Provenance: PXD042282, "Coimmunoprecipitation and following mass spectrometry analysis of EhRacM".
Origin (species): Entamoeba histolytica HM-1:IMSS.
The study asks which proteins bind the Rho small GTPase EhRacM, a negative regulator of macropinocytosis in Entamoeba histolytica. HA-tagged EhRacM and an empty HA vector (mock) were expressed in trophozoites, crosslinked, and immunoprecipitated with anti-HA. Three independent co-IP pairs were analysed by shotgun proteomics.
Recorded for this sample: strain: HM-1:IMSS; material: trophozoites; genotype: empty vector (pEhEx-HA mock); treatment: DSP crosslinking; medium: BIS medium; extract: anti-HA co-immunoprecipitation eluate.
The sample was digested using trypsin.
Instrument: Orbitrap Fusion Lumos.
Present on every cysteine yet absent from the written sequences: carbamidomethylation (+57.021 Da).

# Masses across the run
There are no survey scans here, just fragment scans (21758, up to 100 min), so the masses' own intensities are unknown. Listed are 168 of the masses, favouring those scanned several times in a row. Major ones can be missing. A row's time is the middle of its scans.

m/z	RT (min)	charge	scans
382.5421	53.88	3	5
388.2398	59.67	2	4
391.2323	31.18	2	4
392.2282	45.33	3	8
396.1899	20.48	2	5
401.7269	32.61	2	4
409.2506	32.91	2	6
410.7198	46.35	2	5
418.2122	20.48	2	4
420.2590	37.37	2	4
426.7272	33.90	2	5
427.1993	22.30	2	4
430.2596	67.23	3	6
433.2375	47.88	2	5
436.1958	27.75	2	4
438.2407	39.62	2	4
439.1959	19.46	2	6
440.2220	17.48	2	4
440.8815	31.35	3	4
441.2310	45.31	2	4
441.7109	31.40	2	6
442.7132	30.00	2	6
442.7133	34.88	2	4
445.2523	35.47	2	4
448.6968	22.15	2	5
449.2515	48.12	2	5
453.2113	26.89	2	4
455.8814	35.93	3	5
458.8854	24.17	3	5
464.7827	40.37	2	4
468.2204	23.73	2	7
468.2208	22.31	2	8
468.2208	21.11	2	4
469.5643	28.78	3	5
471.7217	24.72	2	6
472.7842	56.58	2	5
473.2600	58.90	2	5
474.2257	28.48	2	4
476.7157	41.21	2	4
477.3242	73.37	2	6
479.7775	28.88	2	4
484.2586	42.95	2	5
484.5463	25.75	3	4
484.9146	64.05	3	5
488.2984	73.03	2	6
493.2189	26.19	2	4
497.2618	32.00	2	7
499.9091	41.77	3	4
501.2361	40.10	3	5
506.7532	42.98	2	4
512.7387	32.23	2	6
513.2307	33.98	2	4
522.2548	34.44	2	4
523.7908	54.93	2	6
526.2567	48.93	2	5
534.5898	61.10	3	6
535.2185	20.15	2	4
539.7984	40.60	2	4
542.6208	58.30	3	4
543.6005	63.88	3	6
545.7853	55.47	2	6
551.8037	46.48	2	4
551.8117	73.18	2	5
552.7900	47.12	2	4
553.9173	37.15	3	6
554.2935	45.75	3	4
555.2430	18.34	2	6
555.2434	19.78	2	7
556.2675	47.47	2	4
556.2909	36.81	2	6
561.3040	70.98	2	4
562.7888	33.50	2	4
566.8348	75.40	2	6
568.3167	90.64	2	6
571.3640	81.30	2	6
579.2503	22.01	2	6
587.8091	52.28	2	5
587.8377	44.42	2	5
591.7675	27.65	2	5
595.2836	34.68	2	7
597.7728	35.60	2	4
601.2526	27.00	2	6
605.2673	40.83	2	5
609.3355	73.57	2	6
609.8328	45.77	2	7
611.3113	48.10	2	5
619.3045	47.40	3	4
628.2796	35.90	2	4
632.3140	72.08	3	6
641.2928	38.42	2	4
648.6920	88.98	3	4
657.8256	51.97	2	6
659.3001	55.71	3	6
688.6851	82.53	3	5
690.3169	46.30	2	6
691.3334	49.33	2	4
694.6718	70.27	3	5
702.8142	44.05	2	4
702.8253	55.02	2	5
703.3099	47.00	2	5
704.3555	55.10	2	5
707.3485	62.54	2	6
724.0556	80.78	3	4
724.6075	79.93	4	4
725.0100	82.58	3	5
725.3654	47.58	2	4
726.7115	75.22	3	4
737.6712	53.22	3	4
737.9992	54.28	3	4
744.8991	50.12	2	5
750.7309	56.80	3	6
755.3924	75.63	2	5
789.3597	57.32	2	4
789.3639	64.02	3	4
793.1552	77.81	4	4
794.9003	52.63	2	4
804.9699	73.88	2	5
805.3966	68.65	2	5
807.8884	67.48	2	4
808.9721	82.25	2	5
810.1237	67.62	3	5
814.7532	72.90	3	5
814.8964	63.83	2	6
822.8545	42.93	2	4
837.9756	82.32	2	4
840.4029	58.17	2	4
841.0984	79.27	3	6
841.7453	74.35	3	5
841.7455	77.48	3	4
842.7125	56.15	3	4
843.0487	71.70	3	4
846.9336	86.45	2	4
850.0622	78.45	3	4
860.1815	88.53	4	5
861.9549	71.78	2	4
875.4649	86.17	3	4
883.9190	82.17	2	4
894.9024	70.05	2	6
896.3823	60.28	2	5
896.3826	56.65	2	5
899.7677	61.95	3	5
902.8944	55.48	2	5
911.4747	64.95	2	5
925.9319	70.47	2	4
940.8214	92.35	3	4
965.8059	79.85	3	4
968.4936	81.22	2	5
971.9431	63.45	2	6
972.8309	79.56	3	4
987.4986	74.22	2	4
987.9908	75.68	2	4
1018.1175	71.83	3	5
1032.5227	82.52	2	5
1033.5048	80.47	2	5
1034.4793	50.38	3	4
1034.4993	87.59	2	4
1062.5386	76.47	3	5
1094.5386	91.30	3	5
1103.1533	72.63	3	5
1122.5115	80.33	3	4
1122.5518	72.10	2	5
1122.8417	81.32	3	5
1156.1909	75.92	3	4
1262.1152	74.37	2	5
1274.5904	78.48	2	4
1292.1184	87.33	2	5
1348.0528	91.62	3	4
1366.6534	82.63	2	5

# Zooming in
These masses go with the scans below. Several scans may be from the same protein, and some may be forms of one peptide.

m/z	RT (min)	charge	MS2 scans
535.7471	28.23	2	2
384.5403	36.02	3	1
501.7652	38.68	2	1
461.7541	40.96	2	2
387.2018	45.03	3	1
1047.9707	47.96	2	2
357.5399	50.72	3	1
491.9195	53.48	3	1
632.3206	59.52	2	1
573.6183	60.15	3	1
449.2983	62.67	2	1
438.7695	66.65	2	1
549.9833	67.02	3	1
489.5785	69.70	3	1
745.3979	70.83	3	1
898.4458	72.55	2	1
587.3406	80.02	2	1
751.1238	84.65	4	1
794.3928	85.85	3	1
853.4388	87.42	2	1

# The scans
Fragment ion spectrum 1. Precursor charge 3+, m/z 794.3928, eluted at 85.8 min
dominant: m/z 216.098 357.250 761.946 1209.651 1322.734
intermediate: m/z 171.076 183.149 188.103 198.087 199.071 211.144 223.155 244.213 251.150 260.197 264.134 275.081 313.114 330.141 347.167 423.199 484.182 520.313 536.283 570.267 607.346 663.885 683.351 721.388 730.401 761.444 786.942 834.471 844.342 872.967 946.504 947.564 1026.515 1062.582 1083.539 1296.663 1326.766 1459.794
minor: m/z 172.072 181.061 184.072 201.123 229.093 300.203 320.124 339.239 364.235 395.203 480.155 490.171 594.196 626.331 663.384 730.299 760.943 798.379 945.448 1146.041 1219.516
Match: TNNCFGDIHIFDIINSYPLK
ID confidence: 99%
Protein: Leucine-rich repeat containing protein (EHI_164460, B1N3D5)
Matched peaks: {"int(PL-CO)": 183.149, "a2": 188.103, "b2-H2O": 198.087, "b2-NH3": 199.071, "int(PL)": 211.144, "b2": 216.098, "int(IH-CO)": 223.155, "int(NN)": 229.093, "int(IH)": 251.150, "y2": 260.197, "int(NC)": 275.081, "b3-NH3": 313.114, "int(FGD)": 320.124, "b3": 330.141, "y3-H2O": 339.239, "y3": 357.250, "int(IHI)": 364.235, "int(GDIH)": 423.199, "int(CFGD)": 480.155, "b4": 490.171, "y4": 520.313, "y5": 607.346, "y6": 721.388, "y12^2": 730.401, "y13^2": 786.942, "y7": 834.471, "y15^2": 872.967, "y16^2": 946.504, "y8": 947.564, "y17^2": 1026.515, "y9": 1062.582, "y18^2": 1083.539, "y10": 1209.651, "y11": 1322.734, "y12": 1459.794}

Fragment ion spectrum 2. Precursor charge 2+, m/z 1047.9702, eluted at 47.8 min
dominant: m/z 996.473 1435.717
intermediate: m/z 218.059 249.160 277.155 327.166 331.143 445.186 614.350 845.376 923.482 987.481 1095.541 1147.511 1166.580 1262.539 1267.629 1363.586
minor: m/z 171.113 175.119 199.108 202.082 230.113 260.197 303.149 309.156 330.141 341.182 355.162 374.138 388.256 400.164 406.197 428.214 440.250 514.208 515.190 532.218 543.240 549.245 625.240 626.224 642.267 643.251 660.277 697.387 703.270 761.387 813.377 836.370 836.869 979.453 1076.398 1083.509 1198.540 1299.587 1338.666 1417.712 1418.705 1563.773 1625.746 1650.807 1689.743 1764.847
Match: YIEPTQTDCPEM[Oxidation]PEQLK
ID confidence: 99%
Protein: Leucine-rich repeat containing protein (EHI_164460, B1N3D5)
Matched peaks: {"a2": 249.160, "y2": 260.197, "b2": 277.155, "int(PTQ-H2O)": 309.156, "int(PTQ)": 327.166, "int(PEQ)": 355.162, "int(PEM[Oxidation])": 374.138, "y3": 388.256, "b3": 406.197, "int(PTQT)": 428.214, "int(PTQTD)": 543.240, "y5": 614.350, "y6-CH4SO": 697.387, "int(PTQTDC)": 703.270, "y6": 761.387, "y14-CH4SO^2": 813.377, "y14-H2O^2": 836.370, "y14-NH3^2": 836.869, "y14^2": 845.376, "y8-CH4SO": 923.482, "y8": 987.481, "y9-CH4SO": 1083.509, "y9": 1147.511, "y10-CH4SO": 1198.540, "y10": 1262.539, "y11-CH4SO": 1299.587, "y11": 1363.586, "y14-CH4SO": 1625.746, "y14": 1689.743}

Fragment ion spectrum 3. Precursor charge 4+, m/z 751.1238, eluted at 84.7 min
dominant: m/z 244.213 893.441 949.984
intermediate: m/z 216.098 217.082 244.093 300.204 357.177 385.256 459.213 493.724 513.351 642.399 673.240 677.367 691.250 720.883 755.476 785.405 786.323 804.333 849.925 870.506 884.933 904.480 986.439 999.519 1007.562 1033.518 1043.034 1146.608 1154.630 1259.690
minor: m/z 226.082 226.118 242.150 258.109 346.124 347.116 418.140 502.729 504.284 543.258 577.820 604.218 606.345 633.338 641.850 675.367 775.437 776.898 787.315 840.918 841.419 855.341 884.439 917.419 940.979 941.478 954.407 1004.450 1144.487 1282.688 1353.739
Match: WCQESLLSVISEESAQFHDIEKPLR
ID confidence: 99%
Protein: Elongation factor-1alpha, putative (EHI_044230, C4M785)
Matched peaks: {"int(ES)": 217.082, "int(QE)": 258.109, "int(SEE)": 346.124, "b2": 347.116, "y3": 385.256, "int(CQE)": 418.140, "y8^2": 504.284, "y4": 513.351, "y9^2": 577.820, "b4": 604.218, "y10-NH3^2": 633.338, "y10^2": 641.850, "y5": 642.399, "b5-H2O": 673.240, "y11^2": 677.367, "b5": 691.250, "y12^2": 720.883, "y6": 755.476, "y13-NH3^2": 776.898, "y13^2": 785.405, "b6-H2O": 786.323, "b6-NH3": 787.315, "b6": 804.333, "y14-H2O^2": 840.918, "y14-NH3^2": 841.419, "y14^2": 849.925, "y7": 870.506, "y15-H2O^2": 884.439, "y15-NH3^2": 884.933, "y15^2": 893.441, "b7": 917.419, "y16-H2O^2": 940.979, "y16-NH3^2": 941.478, "y16^2": 949.984, "b8-H2O": 986.439, "y17^2": 999.519, "b8": 1004.450, "y8": 1007.562, "y18^2": 1043.034, "y9": 1154.630, "y10": 1282.688, "y11": 1353.739}

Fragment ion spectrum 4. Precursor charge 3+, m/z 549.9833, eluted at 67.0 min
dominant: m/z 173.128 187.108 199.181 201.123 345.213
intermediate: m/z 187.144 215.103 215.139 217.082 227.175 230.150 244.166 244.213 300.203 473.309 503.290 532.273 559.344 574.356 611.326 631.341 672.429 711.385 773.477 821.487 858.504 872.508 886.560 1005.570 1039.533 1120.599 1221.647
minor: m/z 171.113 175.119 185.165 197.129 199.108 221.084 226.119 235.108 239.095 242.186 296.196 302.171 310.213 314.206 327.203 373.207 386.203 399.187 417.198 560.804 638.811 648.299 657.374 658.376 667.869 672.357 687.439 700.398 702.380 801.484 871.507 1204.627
Match: IISITDFGNITKPTK
ID confidence: 99%
Protein: Leucine-rich repeat containing protein (EHI_164460, B1N3D5)
Matched peaks: {"int(PT-CO)": 171.113, "int(IS-CO)": 173.128, "int(IT-CO)": 187.144, "int(IT-H2O)": 197.129, "int(PT)": 199.108, "a2": 199.181, "int(IS)": 201.123, "int(IT)": 215.139, "int(TD)": 217.082, "b2": 227.175, "y2-H2O": 230.150, "b3-H2O": 296.196, "int(SIT)": 302.171, "b3": 314.206, "y3-H2O": 327.203, "y3": 345.213, "int(GNIT)": 386.203, "int(SITD)": 417.198, "y4": 473.309, "y9^2": 503.290, "y10^2": 560.804, "y5": 574.356, "y11^2": 611.326, "y12^2": 667.869, "y6": 687.439, "y13-H2O^2": 702.380, "y13^2": 711.385, "y7": 801.484, "y8": 858.504, "y9": 1005.570, "y10": 1120.599, "y11-NH3": 1204.627, "y11": 1221.647}

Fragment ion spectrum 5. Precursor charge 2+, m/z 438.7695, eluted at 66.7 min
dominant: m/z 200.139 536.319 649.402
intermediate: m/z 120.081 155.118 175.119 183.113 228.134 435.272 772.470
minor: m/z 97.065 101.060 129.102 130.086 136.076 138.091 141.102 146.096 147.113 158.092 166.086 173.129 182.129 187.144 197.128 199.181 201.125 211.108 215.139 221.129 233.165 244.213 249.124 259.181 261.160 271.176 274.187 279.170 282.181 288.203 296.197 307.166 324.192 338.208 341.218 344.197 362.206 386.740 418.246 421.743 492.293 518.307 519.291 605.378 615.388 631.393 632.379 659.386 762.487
Match: NLITFIR
ID confidence: 99%
Protein: Leucine-rich repeat containing protein (EHI_164460, B1N3D5)
Matched peaks: {"imm. F": 120.081, "y1-NH3": 158.092, "y1": 175.119, "int(IT-CO)": 187.144, "int(IT-H2O)": 197.128, "a2": 200.139, "b2-NH3": 211.108, "int(IT)": 215.139, "int(TF-CO)": 221.129, "b2": 228.134, "int(FI-CO)": 233.165, "int(TF)": 249.124, "int(FI)": 261.160, "y2-NH3": 271.176, "y2": 288.203, "b3-NH3": 324.192, "b3": 341.218, "int(ITF-H2O)": 344.197, "int(ITF)": 362.206, "y3-NH3": 418.246, "y3": 435.272, "y4-H2O": 518.307, "y4-NH3": 519.291, "y4": 536.319, "y5-H2O": 631.393, "y5-NH3": 632.379, "y5": 649.402, "y6": 762.487}

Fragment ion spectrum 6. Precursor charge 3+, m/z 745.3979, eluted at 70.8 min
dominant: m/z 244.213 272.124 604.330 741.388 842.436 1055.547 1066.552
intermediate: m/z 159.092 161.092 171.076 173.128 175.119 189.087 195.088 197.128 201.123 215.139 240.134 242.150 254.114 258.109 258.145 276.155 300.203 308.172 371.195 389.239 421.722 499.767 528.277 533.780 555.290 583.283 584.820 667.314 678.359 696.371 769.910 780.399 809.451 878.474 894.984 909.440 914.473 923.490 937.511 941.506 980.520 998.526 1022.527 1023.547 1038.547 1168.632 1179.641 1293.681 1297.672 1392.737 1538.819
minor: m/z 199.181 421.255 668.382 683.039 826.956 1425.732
Match: STTVGHILQELGGVTHSQIEK
ID confidence: 99%
Protein: Elongation factor-1alpha, putative (EHI_044230, C4M785)
Matched peaks: {"a2": 161.092, "b2-H2O": 171.076, "int(TV-CO)": 173.128, "b2": 189.087, "int(GH)": 195.088, "int(TV)": 201.123, "int(LQ)": 242.150, "int(QE)": 258.109, "y2-H2O": 258.145, "b3-H2O": 272.124, "y2": 276.155, "int(GHI)": 308.172, "y6^2": 371.195, "y3": 389.239, "int(GHIL)": 421.255, "y7^2": 421.722, "y9^2": 499.767, "y10^2": 528.277, "b10^2": 533.780, "a6": 555.290, "b6": 583.283, "y11^2": 584.820, "y5": 604.330, "b7-H2O": 678.359, "b7": 696.371, "y6": 741.388, "y14^2": 769.910, "b8": 809.451, "y7": 842.436, "y16^2": 894.984, "b18-H2O^2": 914.473, "b9": 937.511, "y8": 941.506, "y9-H2O": 980.520, "y9": 998.526, "y19^2": 1023.547, "y10": 1055.547, "b10": 1066.552, "y11": 1168.632, "b11": 1179.641, "b13": 1293.681, "y12": 1297.672, "b14": 1392.737, "y13": 1425.732, "y14": 1538.819}

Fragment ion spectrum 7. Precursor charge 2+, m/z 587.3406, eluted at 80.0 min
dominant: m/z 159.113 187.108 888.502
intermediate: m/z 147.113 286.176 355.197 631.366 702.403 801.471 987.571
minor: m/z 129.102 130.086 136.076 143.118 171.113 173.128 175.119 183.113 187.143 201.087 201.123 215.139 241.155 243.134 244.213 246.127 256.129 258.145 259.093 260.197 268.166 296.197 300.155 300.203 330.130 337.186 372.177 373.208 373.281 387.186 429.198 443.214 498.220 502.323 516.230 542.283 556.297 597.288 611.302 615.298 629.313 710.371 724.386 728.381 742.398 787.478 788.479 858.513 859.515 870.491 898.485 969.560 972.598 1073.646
Match: SVVSVAEELLK
ID confidence: 99%
Protein: Elongation factor-1alpha, putative (EHI_044230, C4M785)
Matched peaks: {"y1-H2O": 129.102, "y1-NH3": 130.086, "int(VA-CO)": 143.118, "y1": 147.113, "a2": 159.113, "int(VA)": 171.113, "b2": 187.108, "int(AE)": 201.087, "int(EL-CO)": 215.139, "int(EL)": 243.134, "int(SVA)": 258.145, "int(EE)": 259.093, "y2": 260.197, "b3-H2O": 268.166, "b3": 286.176, "int(VAE)": 300.155, "int(AEE)": 330.130, "b4-H2O": 355.197, "int(EEL)": 372.177, "b4": 373.208, "y3": 373.281, "int(SVAE)": 387.186, "int(VAEE)": 429.198, "int(AEEL)": 443.214, "y4": 502.323, "y5": 631.366, "y6": 702.403, "y7": 801.471, "y8-H2O": 870.491, "y8": 888.502, "y9-H2O": 969.560, "y9": 987.571}

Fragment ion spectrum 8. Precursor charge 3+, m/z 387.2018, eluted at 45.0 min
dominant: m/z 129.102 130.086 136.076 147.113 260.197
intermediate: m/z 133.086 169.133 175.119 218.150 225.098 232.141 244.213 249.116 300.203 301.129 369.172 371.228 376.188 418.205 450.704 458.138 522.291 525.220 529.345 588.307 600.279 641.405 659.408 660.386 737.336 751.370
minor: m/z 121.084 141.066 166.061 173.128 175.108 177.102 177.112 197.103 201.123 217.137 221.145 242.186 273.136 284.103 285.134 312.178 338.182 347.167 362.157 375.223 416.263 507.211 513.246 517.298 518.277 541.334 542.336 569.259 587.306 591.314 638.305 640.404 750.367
Match: YHSHLFDIK
ID confidence: 99%
Protein: Leucine-rich repeat containing protein (EHI_164460, B1N3D5)
Matched peaks: {"y1-H2O": 129.102, "y1-NH3": 130.086, "imm. Y": 136.076, "y1": 147.113, "y2": 260.197, "a2": 273.136, "b2": 301.129, "int(SHL)": 338.182, "int(HSH)": 362.157, "y3": 375.223, "int(LFD)": 376.188, "b7^2": 450.704, "b4-H2O": 507.211, "int(HLFD)": 513.246, "y4": 522.291, "b4": 525.220, "b5": 638.305}
Apparently also in the isolation window: KLIADVVADGR (3+), giving y1 175.119, y2 232.141, b2 242.186, y3 347.167, y4 418.205, b5 541.334, b6 640.404

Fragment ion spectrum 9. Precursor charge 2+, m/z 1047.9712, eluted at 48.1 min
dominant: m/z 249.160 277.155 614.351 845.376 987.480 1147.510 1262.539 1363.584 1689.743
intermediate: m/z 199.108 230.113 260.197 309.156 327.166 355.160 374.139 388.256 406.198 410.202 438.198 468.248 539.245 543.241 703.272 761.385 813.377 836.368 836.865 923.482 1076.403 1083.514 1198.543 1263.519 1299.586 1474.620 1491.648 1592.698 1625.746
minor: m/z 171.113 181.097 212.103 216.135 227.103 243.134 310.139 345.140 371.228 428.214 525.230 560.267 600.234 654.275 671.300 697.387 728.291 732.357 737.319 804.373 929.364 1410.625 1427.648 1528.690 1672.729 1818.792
The same precursor as scan 2 and at about the same time. The peaks in common include that scan's y5, y6, y8, y9, y10, y11, y14 and y14^2.
Match: YIEPTQTDCPEM[Oxidation]PEQLK
ID confidence: 99%
Protein: Leucine-rich repeat containing protein (EHI_164460, B1N3D5)
Matched peaks: {"int(PT-CO)": 171.113, "int(PT-H2O)": 181.097, "int(PT)": 199.108, "int(TQ-H2O)": 212.103, "int(EP)": 227.103, "int(TQ)": 230.113, "int(IE)": 243.134, "a2": 249.160, "y2": 260.197, "b2": 277.155, "int(PTQ-H2O)": 309.156, "int(PTQ)": 327.166, "int(QTD)": 345.140, "int(PEQ)": 355.160, "y3-NH3": 371.228, "int(PEM[Oxidation])": 374.139, "y3": 388.256, "b3": 406.198, "int(PTQT)": 428.214, "int(PEQL)": 468.248, "int(PTQTD)": 543.241, "int(PEM[Oxidation]PE)": 600.234, "y5": 614.351, "y6-CH4SO": 697.387, "int(PTQTDC)": 703.272, "int(PEM[Oxidation]PEQ)": 728.291, "b6": 732.357, "y12-H2O^2": 737.319, "y6": 761.385, "y14-CH4SO^2": 813.377, "y14-H2O^2": 836.368, "y14-NH3^2": 836.865, "y14^2": 845.376, "y8-CH4SO": 923.482, "y8": 987.480, "y9-CH4SO": 1083.514, "y9": 1147.510, "y10-CH4SO": 1198.543, "y10": 1262.539, "y11-CH4SO": 1299.586, "y11": 1363.584, "y12-CH4SO": 1427.648, "y12-NH3": 1474.620, "y12": 1491.648, "y13-CH4SO": 1528.690, "y13": 1592.698, "y14-CH4SO": 1625.746, "y14-NH3": 1672.729, "y14": 1689.743, "y15": 1818.792}

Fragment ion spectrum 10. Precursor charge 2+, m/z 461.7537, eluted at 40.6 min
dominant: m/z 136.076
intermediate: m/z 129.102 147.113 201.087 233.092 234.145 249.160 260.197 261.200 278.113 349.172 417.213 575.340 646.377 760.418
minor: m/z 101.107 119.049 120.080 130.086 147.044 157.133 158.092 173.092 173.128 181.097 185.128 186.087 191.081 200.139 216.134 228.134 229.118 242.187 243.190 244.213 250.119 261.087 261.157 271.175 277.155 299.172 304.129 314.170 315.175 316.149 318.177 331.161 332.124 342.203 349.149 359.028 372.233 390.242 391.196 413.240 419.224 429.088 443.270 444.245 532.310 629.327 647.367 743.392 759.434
Match: YLNITGNK
ID confidence: 99%
Protein: Leucine-rich repeat containing protein (EHI_164460, B1N3D5)
Matched peaks: {"imm. K": 101.107, "y1-H2O": 129.102, "y1-NH3": 130.086, "imm. Y": 136.076, "y1": 147.113, "a2": 249.160, "y2": 261.157, "b2": 277.155, "y3": 318.177, "b3": 391.196, "y4": 419.224, "y5": 532.310, "y6-NH3": 629.327, "y7": 759.434}
Apparently also in the isolation window: YNALLDSK (2+), giving y2 234.145, b2 278.113, b3 349.149, y3 349.172, y5 575.340, y6 646.377, y7 760.418

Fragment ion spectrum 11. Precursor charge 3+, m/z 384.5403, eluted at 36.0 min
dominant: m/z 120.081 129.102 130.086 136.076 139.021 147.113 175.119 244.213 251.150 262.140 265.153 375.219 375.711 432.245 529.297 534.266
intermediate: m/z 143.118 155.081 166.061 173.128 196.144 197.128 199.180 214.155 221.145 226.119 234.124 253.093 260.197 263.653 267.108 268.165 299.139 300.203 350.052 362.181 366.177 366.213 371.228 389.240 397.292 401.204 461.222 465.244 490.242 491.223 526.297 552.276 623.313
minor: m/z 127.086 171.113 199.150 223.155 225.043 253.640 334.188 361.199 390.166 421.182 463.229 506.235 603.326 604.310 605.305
Match: LHDVSAPGLDK
ID confidence: 99%
Protein: Leucine-rich repeat containing protein (EHI_164460, B1N3D5)
Matched peaks: {"int(PG-CO)": 127.086, "y1-H2O": 129.102, "y1-NH3": 130.086, "int(GL-CO)": 143.118, "y1": 147.113, "int(PG)": 155.081, "int(GL)": 171.113, "a2": 223.155, "int(APG)": 226.119, "b2": 251.150, "int(HD)": 253.093, "y2": 262.140, "y5^2": 265.153, "int(PGL)": 268.165, "b3": 366.177, "y4": 432.245, "b4": 465.244, "y5": 529.297, "b5-H2O": 534.266, "b5": 552.276, "b6-H2O": 605.305, "b6": 623.313}

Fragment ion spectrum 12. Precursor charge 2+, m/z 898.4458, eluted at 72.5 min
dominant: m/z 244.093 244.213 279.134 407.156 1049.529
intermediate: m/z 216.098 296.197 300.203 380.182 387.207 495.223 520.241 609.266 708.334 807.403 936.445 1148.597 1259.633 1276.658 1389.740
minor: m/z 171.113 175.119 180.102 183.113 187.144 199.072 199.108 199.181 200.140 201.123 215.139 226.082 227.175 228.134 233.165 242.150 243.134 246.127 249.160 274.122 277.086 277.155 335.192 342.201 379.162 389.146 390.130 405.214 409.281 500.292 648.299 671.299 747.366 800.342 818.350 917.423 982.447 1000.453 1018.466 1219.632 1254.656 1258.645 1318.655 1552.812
Match: NEYIQVLEVVNCSTK
ID confidence: 99%
Protein: Leucine-rich repeat containing protein (EHI_164460, B1N3D5)
Matched peaks: {"int(QV-CO)": 200.140, "int(LE-CO)": 215.139, "a2": 216.098, "b2-H2O": 226.082, "int(QV)": 228.134, "int(IQ)": 242.150, "int(LE)": 243.134, "b2": 244.093, "int(YI-CO)": 249.160, "int(YI)": 277.155, "y3": 335.192, "int(VLE)": 342.201, "a3": 379.162, "b3-H2O": 389.146, "b3-NH3": 390.130, "int(YIQ)": 405.214, "b3": 407.156, "y4": 495.223, "b4": 520.241, "y5": 609.266, "b5": 648.299, "y6": 708.334, "b6": 747.366, "y7": 807.403, "y8": 936.445, "y9": 1049.529, "y10": 1148.597, "y11-H2O": 1258.645, "y11-NH3": 1259.633, "y11": 1276.658, "y12": 1389.740, "y13": 1552.812}

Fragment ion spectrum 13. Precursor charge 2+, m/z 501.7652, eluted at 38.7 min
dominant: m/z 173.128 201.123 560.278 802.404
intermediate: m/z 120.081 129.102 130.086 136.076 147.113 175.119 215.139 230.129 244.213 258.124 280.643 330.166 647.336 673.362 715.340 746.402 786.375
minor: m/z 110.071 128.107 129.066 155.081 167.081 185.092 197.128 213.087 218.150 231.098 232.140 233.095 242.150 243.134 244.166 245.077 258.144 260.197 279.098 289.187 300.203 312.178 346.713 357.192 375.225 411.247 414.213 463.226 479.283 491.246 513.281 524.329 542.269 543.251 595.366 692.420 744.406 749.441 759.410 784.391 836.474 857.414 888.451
Match: SIEIPSNSR
ID confidence: 99%
Protein: Leucine-rich repeat containing protein (EHI_164460, B1N3D5)
Matched peaks: {"int(PS-H2O)": 167.081, "a2": 173.128, "y1": 175.119, "int(PS)": 185.092, "b2": 201.123, "int(IE-CO)": 215.139, "int(IE)": 243.134, "y5^2": 280.643, "b3": 330.166, "y4": 463.226, "y5-H2O": 542.269, "y5-NH3": 543.251, "y5": 560.278, "y6": 673.362, "y7-H2O": 784.391, "y7": 802.404}
Apparently also in the isolation window: EEYDESGPAIVHR (3+), giving y2 312.178, y3 411.247, y4 524.329, y5 595.366, y6 692.420, y7 749.441, y8 836.474

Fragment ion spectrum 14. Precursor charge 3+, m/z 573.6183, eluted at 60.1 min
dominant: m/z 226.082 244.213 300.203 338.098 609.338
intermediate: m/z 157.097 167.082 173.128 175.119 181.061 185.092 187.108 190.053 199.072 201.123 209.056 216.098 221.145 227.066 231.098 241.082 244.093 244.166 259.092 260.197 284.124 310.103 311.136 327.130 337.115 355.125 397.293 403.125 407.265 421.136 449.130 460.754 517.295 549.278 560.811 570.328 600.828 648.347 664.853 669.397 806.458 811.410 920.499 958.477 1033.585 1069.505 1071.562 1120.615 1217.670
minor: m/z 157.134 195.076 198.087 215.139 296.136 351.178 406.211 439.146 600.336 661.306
Match: ENEEPSINHVYFLK
ID confidence: 99%
Protein: Leucine-rich repeat containing protein (EHI_164460, B1N3D5)
Matched peaks: {"int(PS-CO)": 157.097, "int(PS-H2O)": 167.082, "int(SI-CO)": 173.128, "int(PS)": 185.092, "int(SI)": 201.123, "a2": 216.098, "b2-H2O": 226.082, "b2-NH3": 227.066, "int(EE-CO)": 231.098, "int(EE-H2O)": 241.082, "b2": 244.093, "int(EE)": 259.092, "y2": 260.197, "int(NHV)": 351.178, "b3-H2O": 355.125, "y3": 407.265, "y7^2": 460.754, "y8^2": 517.295, "int(PSINH)": 549.278, "y9^2": 560.811, "y4": 570.328, "y10-H2O^2": 600.336, "y10-NH3^2": 600.828, "y10^2": 609.338, "int(PSINHV)": 648.347, "y11-H2O^2": 664.853, "y5": 669.397, "y6": 806.458, "y7": 920.499, "y8": 1033.585, "y9": 1120.615, "y10": 1217.670}

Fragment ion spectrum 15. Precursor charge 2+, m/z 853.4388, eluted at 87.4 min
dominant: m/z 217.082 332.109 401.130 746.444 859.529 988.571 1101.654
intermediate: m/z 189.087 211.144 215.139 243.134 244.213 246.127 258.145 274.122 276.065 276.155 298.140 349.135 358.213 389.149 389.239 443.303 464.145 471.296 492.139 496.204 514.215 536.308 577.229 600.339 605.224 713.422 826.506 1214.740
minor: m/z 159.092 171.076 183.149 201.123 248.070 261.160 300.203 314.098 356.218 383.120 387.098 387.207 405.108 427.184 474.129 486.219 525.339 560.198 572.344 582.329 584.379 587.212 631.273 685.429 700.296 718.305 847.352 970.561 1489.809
Match: SEDCILELPLFIEK
ID confidence: 99%
Protein: Leucine-rich repeat containing protein (EHI_164460, B1N3D5)
Matched peaks: {"int(LP-CO)": 183.149, "a2": 189.087, "int(LP)": 211.144, "int(LE-CO)": 215.139, "b2": 217.082, "int(LE)": 243.134, "int(CI-CO)": 246.127, "int(DC-CO)": 248.070, "y2-H2O": 258.145, "int(LF)": 261.160, "int(CI)": 274.122, "int(DC)": 276.065, "y2": 276.155, "b3-H2O": 314.098, "b3": 332.109, "int(ILE)": 356.218, "int(PLF)": 358.213, "int(EDC-H2O)": 387.098, "int(CIL)": 387.207, "int(DCI)": 389.149, "y3": 389.239, "int(EDC)": 405.108, "a4": 464.145, "int(LPLF)": 471.296, "b4-H2O": 474.129, "b4": 492.139, "y4": 536.308, "a5": 577.229, "b5-H2O": 587.212, "int(PLFIE)": 600.339, "b5": 605.224, "b6-H2O": 700.296, "b6": 718.305, "y6": 746.444, "b7": 847.352, "y7": 859.529, "y8-H2O": 970.561, "y8": 988.571, "y9": 1101.654, "y10": 1214.740, "y12": 1489.809}

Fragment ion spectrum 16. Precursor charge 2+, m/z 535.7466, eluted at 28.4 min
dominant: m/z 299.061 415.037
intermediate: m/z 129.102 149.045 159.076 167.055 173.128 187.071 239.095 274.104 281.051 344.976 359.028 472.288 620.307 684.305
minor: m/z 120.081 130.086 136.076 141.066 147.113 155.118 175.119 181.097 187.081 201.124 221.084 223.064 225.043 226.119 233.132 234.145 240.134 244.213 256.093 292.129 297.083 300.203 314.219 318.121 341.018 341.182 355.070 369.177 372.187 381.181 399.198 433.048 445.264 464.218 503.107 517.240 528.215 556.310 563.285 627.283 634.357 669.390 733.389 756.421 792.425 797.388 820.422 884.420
Match: GESLGVM[Oxidation]M[Oxidation]SK
ID confidence: 99%
Protein: Leucine-rich repeat containing protein (EHI_164460, B1N3D5)
Matched peaks: {"y1-H2O": 129.102, "y1-NH3": 130.086, "y1": 147.113, "a2": 159.076, "b2": 187.071, "y2": 234.145, "b3-H2O": 256.093, "b3": 274.104, "b4-H2O": 369.177, "y3": 381.181, "y7^2": 399.198, "y4-CH4SO": 464.218, "y4": 528.215, "y5-CH4SO": 563.285, "y6-CH4SO": 620.307, "y5": 627.283, "y6": 684.305, "y7-CH4SO": 733.389, "y7": 797.388, "y8-CH4SO": 820.422, "y8": 884.420}

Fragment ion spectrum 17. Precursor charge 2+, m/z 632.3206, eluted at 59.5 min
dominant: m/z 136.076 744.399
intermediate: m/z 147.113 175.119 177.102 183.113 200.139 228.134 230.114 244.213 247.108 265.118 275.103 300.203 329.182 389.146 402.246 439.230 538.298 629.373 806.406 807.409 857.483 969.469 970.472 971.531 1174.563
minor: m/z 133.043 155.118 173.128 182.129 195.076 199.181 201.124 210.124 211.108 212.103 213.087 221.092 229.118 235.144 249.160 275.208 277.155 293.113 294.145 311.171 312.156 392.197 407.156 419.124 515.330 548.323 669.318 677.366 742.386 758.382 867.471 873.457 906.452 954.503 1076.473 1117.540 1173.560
Match: EYNLDNINIR
ID confidence: 99%
Protein: Elongation factor-1alpha, putative (EHI_044230, C4M785)
Matched peaks: {"imm. Y": 136.076, "y1": 175.119, "int(LD-CO)": 201.124, "int(LD)": 229.118, "a2": 265.118, "b2-H2O": 275.103, "b2": 293.113, "b3-H2O": 389.146, "y3": 402.246, "b3": 407.156, "y4": 515.330, "y5": 629.373, "y6": 744.399, "y7": 857.483, "y8-NH3": 954.503, "y8": 971.531}
Apparently also in the isolation window: QVTQVYGFYEECIKK (3+), giving y1 147.113, b2 228.134, y2 275.208, b3 329.182, y4 548.323, y5 677.366, y6 806.406, y7 969.469, y9 1173.560

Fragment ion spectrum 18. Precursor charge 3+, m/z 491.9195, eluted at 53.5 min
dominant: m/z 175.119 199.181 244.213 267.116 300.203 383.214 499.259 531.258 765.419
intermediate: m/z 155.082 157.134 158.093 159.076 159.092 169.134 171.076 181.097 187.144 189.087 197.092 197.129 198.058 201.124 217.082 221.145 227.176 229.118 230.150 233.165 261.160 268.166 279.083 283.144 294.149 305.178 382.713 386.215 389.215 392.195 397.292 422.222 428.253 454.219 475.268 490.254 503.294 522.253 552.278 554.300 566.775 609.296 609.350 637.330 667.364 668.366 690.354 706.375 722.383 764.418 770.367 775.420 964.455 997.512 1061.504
Match: ILDAPGHTDFLM[Oxidation]K
ID confidence: 99%
Protein: Elongation factor-1alpha, putative (EHI_044230, C4M785)
Matched peaks: {"a2": 199.181, "b2": 227.176, "y2-CH4SO": 230.150, "y2": 294.149, "y7-CH4SO^2": 422.222, "y7^2": 454.219, "y9-CH4SO^2": 499.259, "y9-H2O^2": 522.253, "y9^2": 531.258, "y4": 554.300, "y10^2": 566.775, "y6-CH4SO": 706.375, "y6": 770.367, "y8": 964.455, "y9-CH4SO": 997.512, "y9": 1061.504}

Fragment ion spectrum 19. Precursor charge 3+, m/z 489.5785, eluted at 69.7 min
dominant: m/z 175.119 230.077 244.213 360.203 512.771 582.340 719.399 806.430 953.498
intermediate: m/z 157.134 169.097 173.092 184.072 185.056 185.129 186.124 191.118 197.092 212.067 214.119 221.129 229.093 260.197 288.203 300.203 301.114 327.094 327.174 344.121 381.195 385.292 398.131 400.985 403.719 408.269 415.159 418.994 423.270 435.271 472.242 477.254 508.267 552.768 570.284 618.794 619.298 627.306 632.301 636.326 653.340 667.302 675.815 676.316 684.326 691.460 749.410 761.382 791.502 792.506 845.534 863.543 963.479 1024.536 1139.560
Match: VNNDAFSHFFLR
ID confidence: 99%
Protein: Elongation factor-1alpha, putative (EHI_044230, C4M785)
Matched peaks: {"y1": 175.119, "a2": 186.124, "b2-NH3": 197.092, "b2": 214.119, "int(NN)": 229.093, "int(ND)": 230.077, "y2": 288.203, "int(NDA)": 301.114, "int(NND)": 344.121, "y5^2": 360.203, "y6^2": 403.719, "int(NNDA)": 415.159, "y3": 435.271, "y7^2": 477.254, "y8^2": 512.771, "y9^2": 570.284, "y4": 582.340, "y10-NH3^2": 618.794, "y10-NH3^2 13C": 619.298, "y10^2": 627.306, "y11-NH3^2": 675.815, "y11-NH3^2 13C": 676.316, "y11^2": 684.326, "y5": 719.399, "y6": 806.430, "y7": 953.498, "y8": 1024.536, "y9": 1139.560}

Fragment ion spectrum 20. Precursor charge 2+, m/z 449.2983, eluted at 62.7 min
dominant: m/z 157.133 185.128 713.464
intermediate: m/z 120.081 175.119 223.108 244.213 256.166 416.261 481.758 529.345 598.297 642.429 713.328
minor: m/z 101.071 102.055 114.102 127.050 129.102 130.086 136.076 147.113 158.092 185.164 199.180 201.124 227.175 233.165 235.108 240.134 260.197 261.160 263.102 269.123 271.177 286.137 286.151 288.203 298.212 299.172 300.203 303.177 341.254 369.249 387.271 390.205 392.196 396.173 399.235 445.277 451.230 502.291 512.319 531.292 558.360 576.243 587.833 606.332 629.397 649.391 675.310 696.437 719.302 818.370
Match: AIALLLQR
ID confidence: 99%
Protein: Leucine-rich repeat containing protein (EHI_164460, B1N3D5)
Matched peaks: {"imm. Q": 101.071, "a2": 157.133, "y1-NH3": 158.092, "y1": 175.119, "b2": 185.128, "int(LL-CO)": 199.180, "int(LL)": 227.175, "b3": 256.166, "y2-NH3": 286.151, "int(IAL)": 298.212, "y2": 303.177, "a4": 341.254, "b4": 369.249, "y3-NH3": 399.235, "y3": 416.261, "y4-NH3": 512.319, "y4": 529.345, "y5": 642.429, "y6-NH3": 696.437, "y6": 713.464}

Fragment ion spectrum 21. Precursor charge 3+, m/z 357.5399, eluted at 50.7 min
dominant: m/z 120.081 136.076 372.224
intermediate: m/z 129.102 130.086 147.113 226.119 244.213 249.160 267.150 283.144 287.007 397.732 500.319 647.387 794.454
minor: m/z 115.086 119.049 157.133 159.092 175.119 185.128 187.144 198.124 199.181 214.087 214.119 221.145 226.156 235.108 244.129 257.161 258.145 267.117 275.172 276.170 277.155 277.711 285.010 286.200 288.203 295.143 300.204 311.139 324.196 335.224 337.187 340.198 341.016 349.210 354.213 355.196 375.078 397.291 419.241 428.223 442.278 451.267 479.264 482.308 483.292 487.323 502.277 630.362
Match: IYFFKPQK
ID confidence: 99%
Protein: Leucine-rich repeat containing protein (EHI_164460, B1N3D5)
Matched peaks: {"imm. F": 120.081, "y1-H2O": 129.102, "y1-NH3": 130.086, "imm. Y": 136.076, "y1": 147.113, "int(PQ-CO)": 198.124, "int(PQ)": 226.119, "int(KP)": 226.156, "a2": 249.160, "y2-H2O": 257.161, "y2-NH3": 258.145, "int(FF-CO)": 267.150, "y2": 275.172, "int(FK)": 276.170, "b2": 277.155, "int(YF-CO)": 283.144, "int(FF)": 295.143, "int(YF)": 311.139, "y5^2": 324.196, "y3-H2O": 354.213, "y3-NH3": 355.196, "y3": 372.224, "y6^2": 397.732, "y7^2": 479.264, "y4-H2O": 482.308, "y4-NH3": 483.292, "y4": 500.319, "y5-NH3": 630.362, "y5": 647.387, "y6": 794.454}

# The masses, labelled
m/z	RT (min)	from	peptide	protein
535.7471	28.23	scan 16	GESLGVM[Oxidation]M[Oxidation]SK	Leucine-rich repeat containing protein (B1N3D5)
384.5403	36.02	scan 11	LHDVSAPGLDK	Leucine-rich repeat containing protein (B1N3D5)
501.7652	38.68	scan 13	SIEIPSNSR	Leucine-rich repeat containing protein (B1N3D5)
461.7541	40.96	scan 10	YLNITGNK	Leucine-rich repeat containing protein (B1N3D5)
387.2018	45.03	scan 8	YHSHLFDIK	Leucine-rich repeat containing protein (B1N3D5)
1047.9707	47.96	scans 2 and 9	YIEPTQTDCPEM[Oxidation]PEQLK	Leucine-rich repeat containing protein (B1N3D5)
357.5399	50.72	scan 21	IYFFKPQK	Leucine-rich repeat containing protein (B1N3D5)
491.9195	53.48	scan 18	ILDAPGHTDFLM[Oxidation]K	Elongation factor-1alpha, putative (C4M785)
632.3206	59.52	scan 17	EYNLDNINIR	Elongation factor-1alpha, putative (C4M785)
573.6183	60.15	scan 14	ENEEPSINHVYFLK	Leucine-rich repeat containing protein (B1N3D5)
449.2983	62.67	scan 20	AIALLLQR	Leucine-rich repeat containing protein (B1N3D5)
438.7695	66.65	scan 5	NLITFIR	Leucine-rich repeat containing protein (B1N3D5)
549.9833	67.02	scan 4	IISITDFGNITKPTK	Leucine-rich repeat containing protein (B1N3D5)
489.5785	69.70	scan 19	VNNDAFSHFFLR	Elongation factor-1alpha, putative (C4M785)
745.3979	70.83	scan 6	STTVGHILQELGGVTHSQIEK	Elongation factor-1alpha, putative (C4M785)
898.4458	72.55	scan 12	NEYIQVLEVVNCSTK	Leucine-rich repeat containing protein (B1N3D5)
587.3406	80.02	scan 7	SVVSVAEELLK	Elongation factor-1alpha, putative (C4M785)
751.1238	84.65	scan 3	WCQESLLSVISEESAQFHDIEKPLR	Elongation factor-1alpha, putative (C4M785)
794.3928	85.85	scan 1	TNNCFGDIHIFDIINSYPLK	Leucine-rich repeat containing protein (B1N3D5)
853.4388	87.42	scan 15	SEDCILELPLFIEK	Leucine-rich repeat containing protein (B1N3D5)

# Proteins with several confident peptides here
- Scans 1, 2, 4, 5, 8, 9, 10, 11, 12, 13, 14, 15, 16, 20 and 21: 14 peptides of Leucine-rich repeat containing protein (EHI_164460, B1N3D5). These scans cover residues 53-60, 66-83, 127-141, 162-175, 222-255, 283-292, 338-351, 385-392, 519-525, 657-676 and 695-711 of its 725 residues.
- Scans 3, 6, 7, 17, 18 and 19: 6 peptides of Elongation factor-1alpha, putative (EHI_044230, C4M785). These scans cover residues 146-166, 214-226, 290-310, 331-355 and 517-528 of its 544 residues.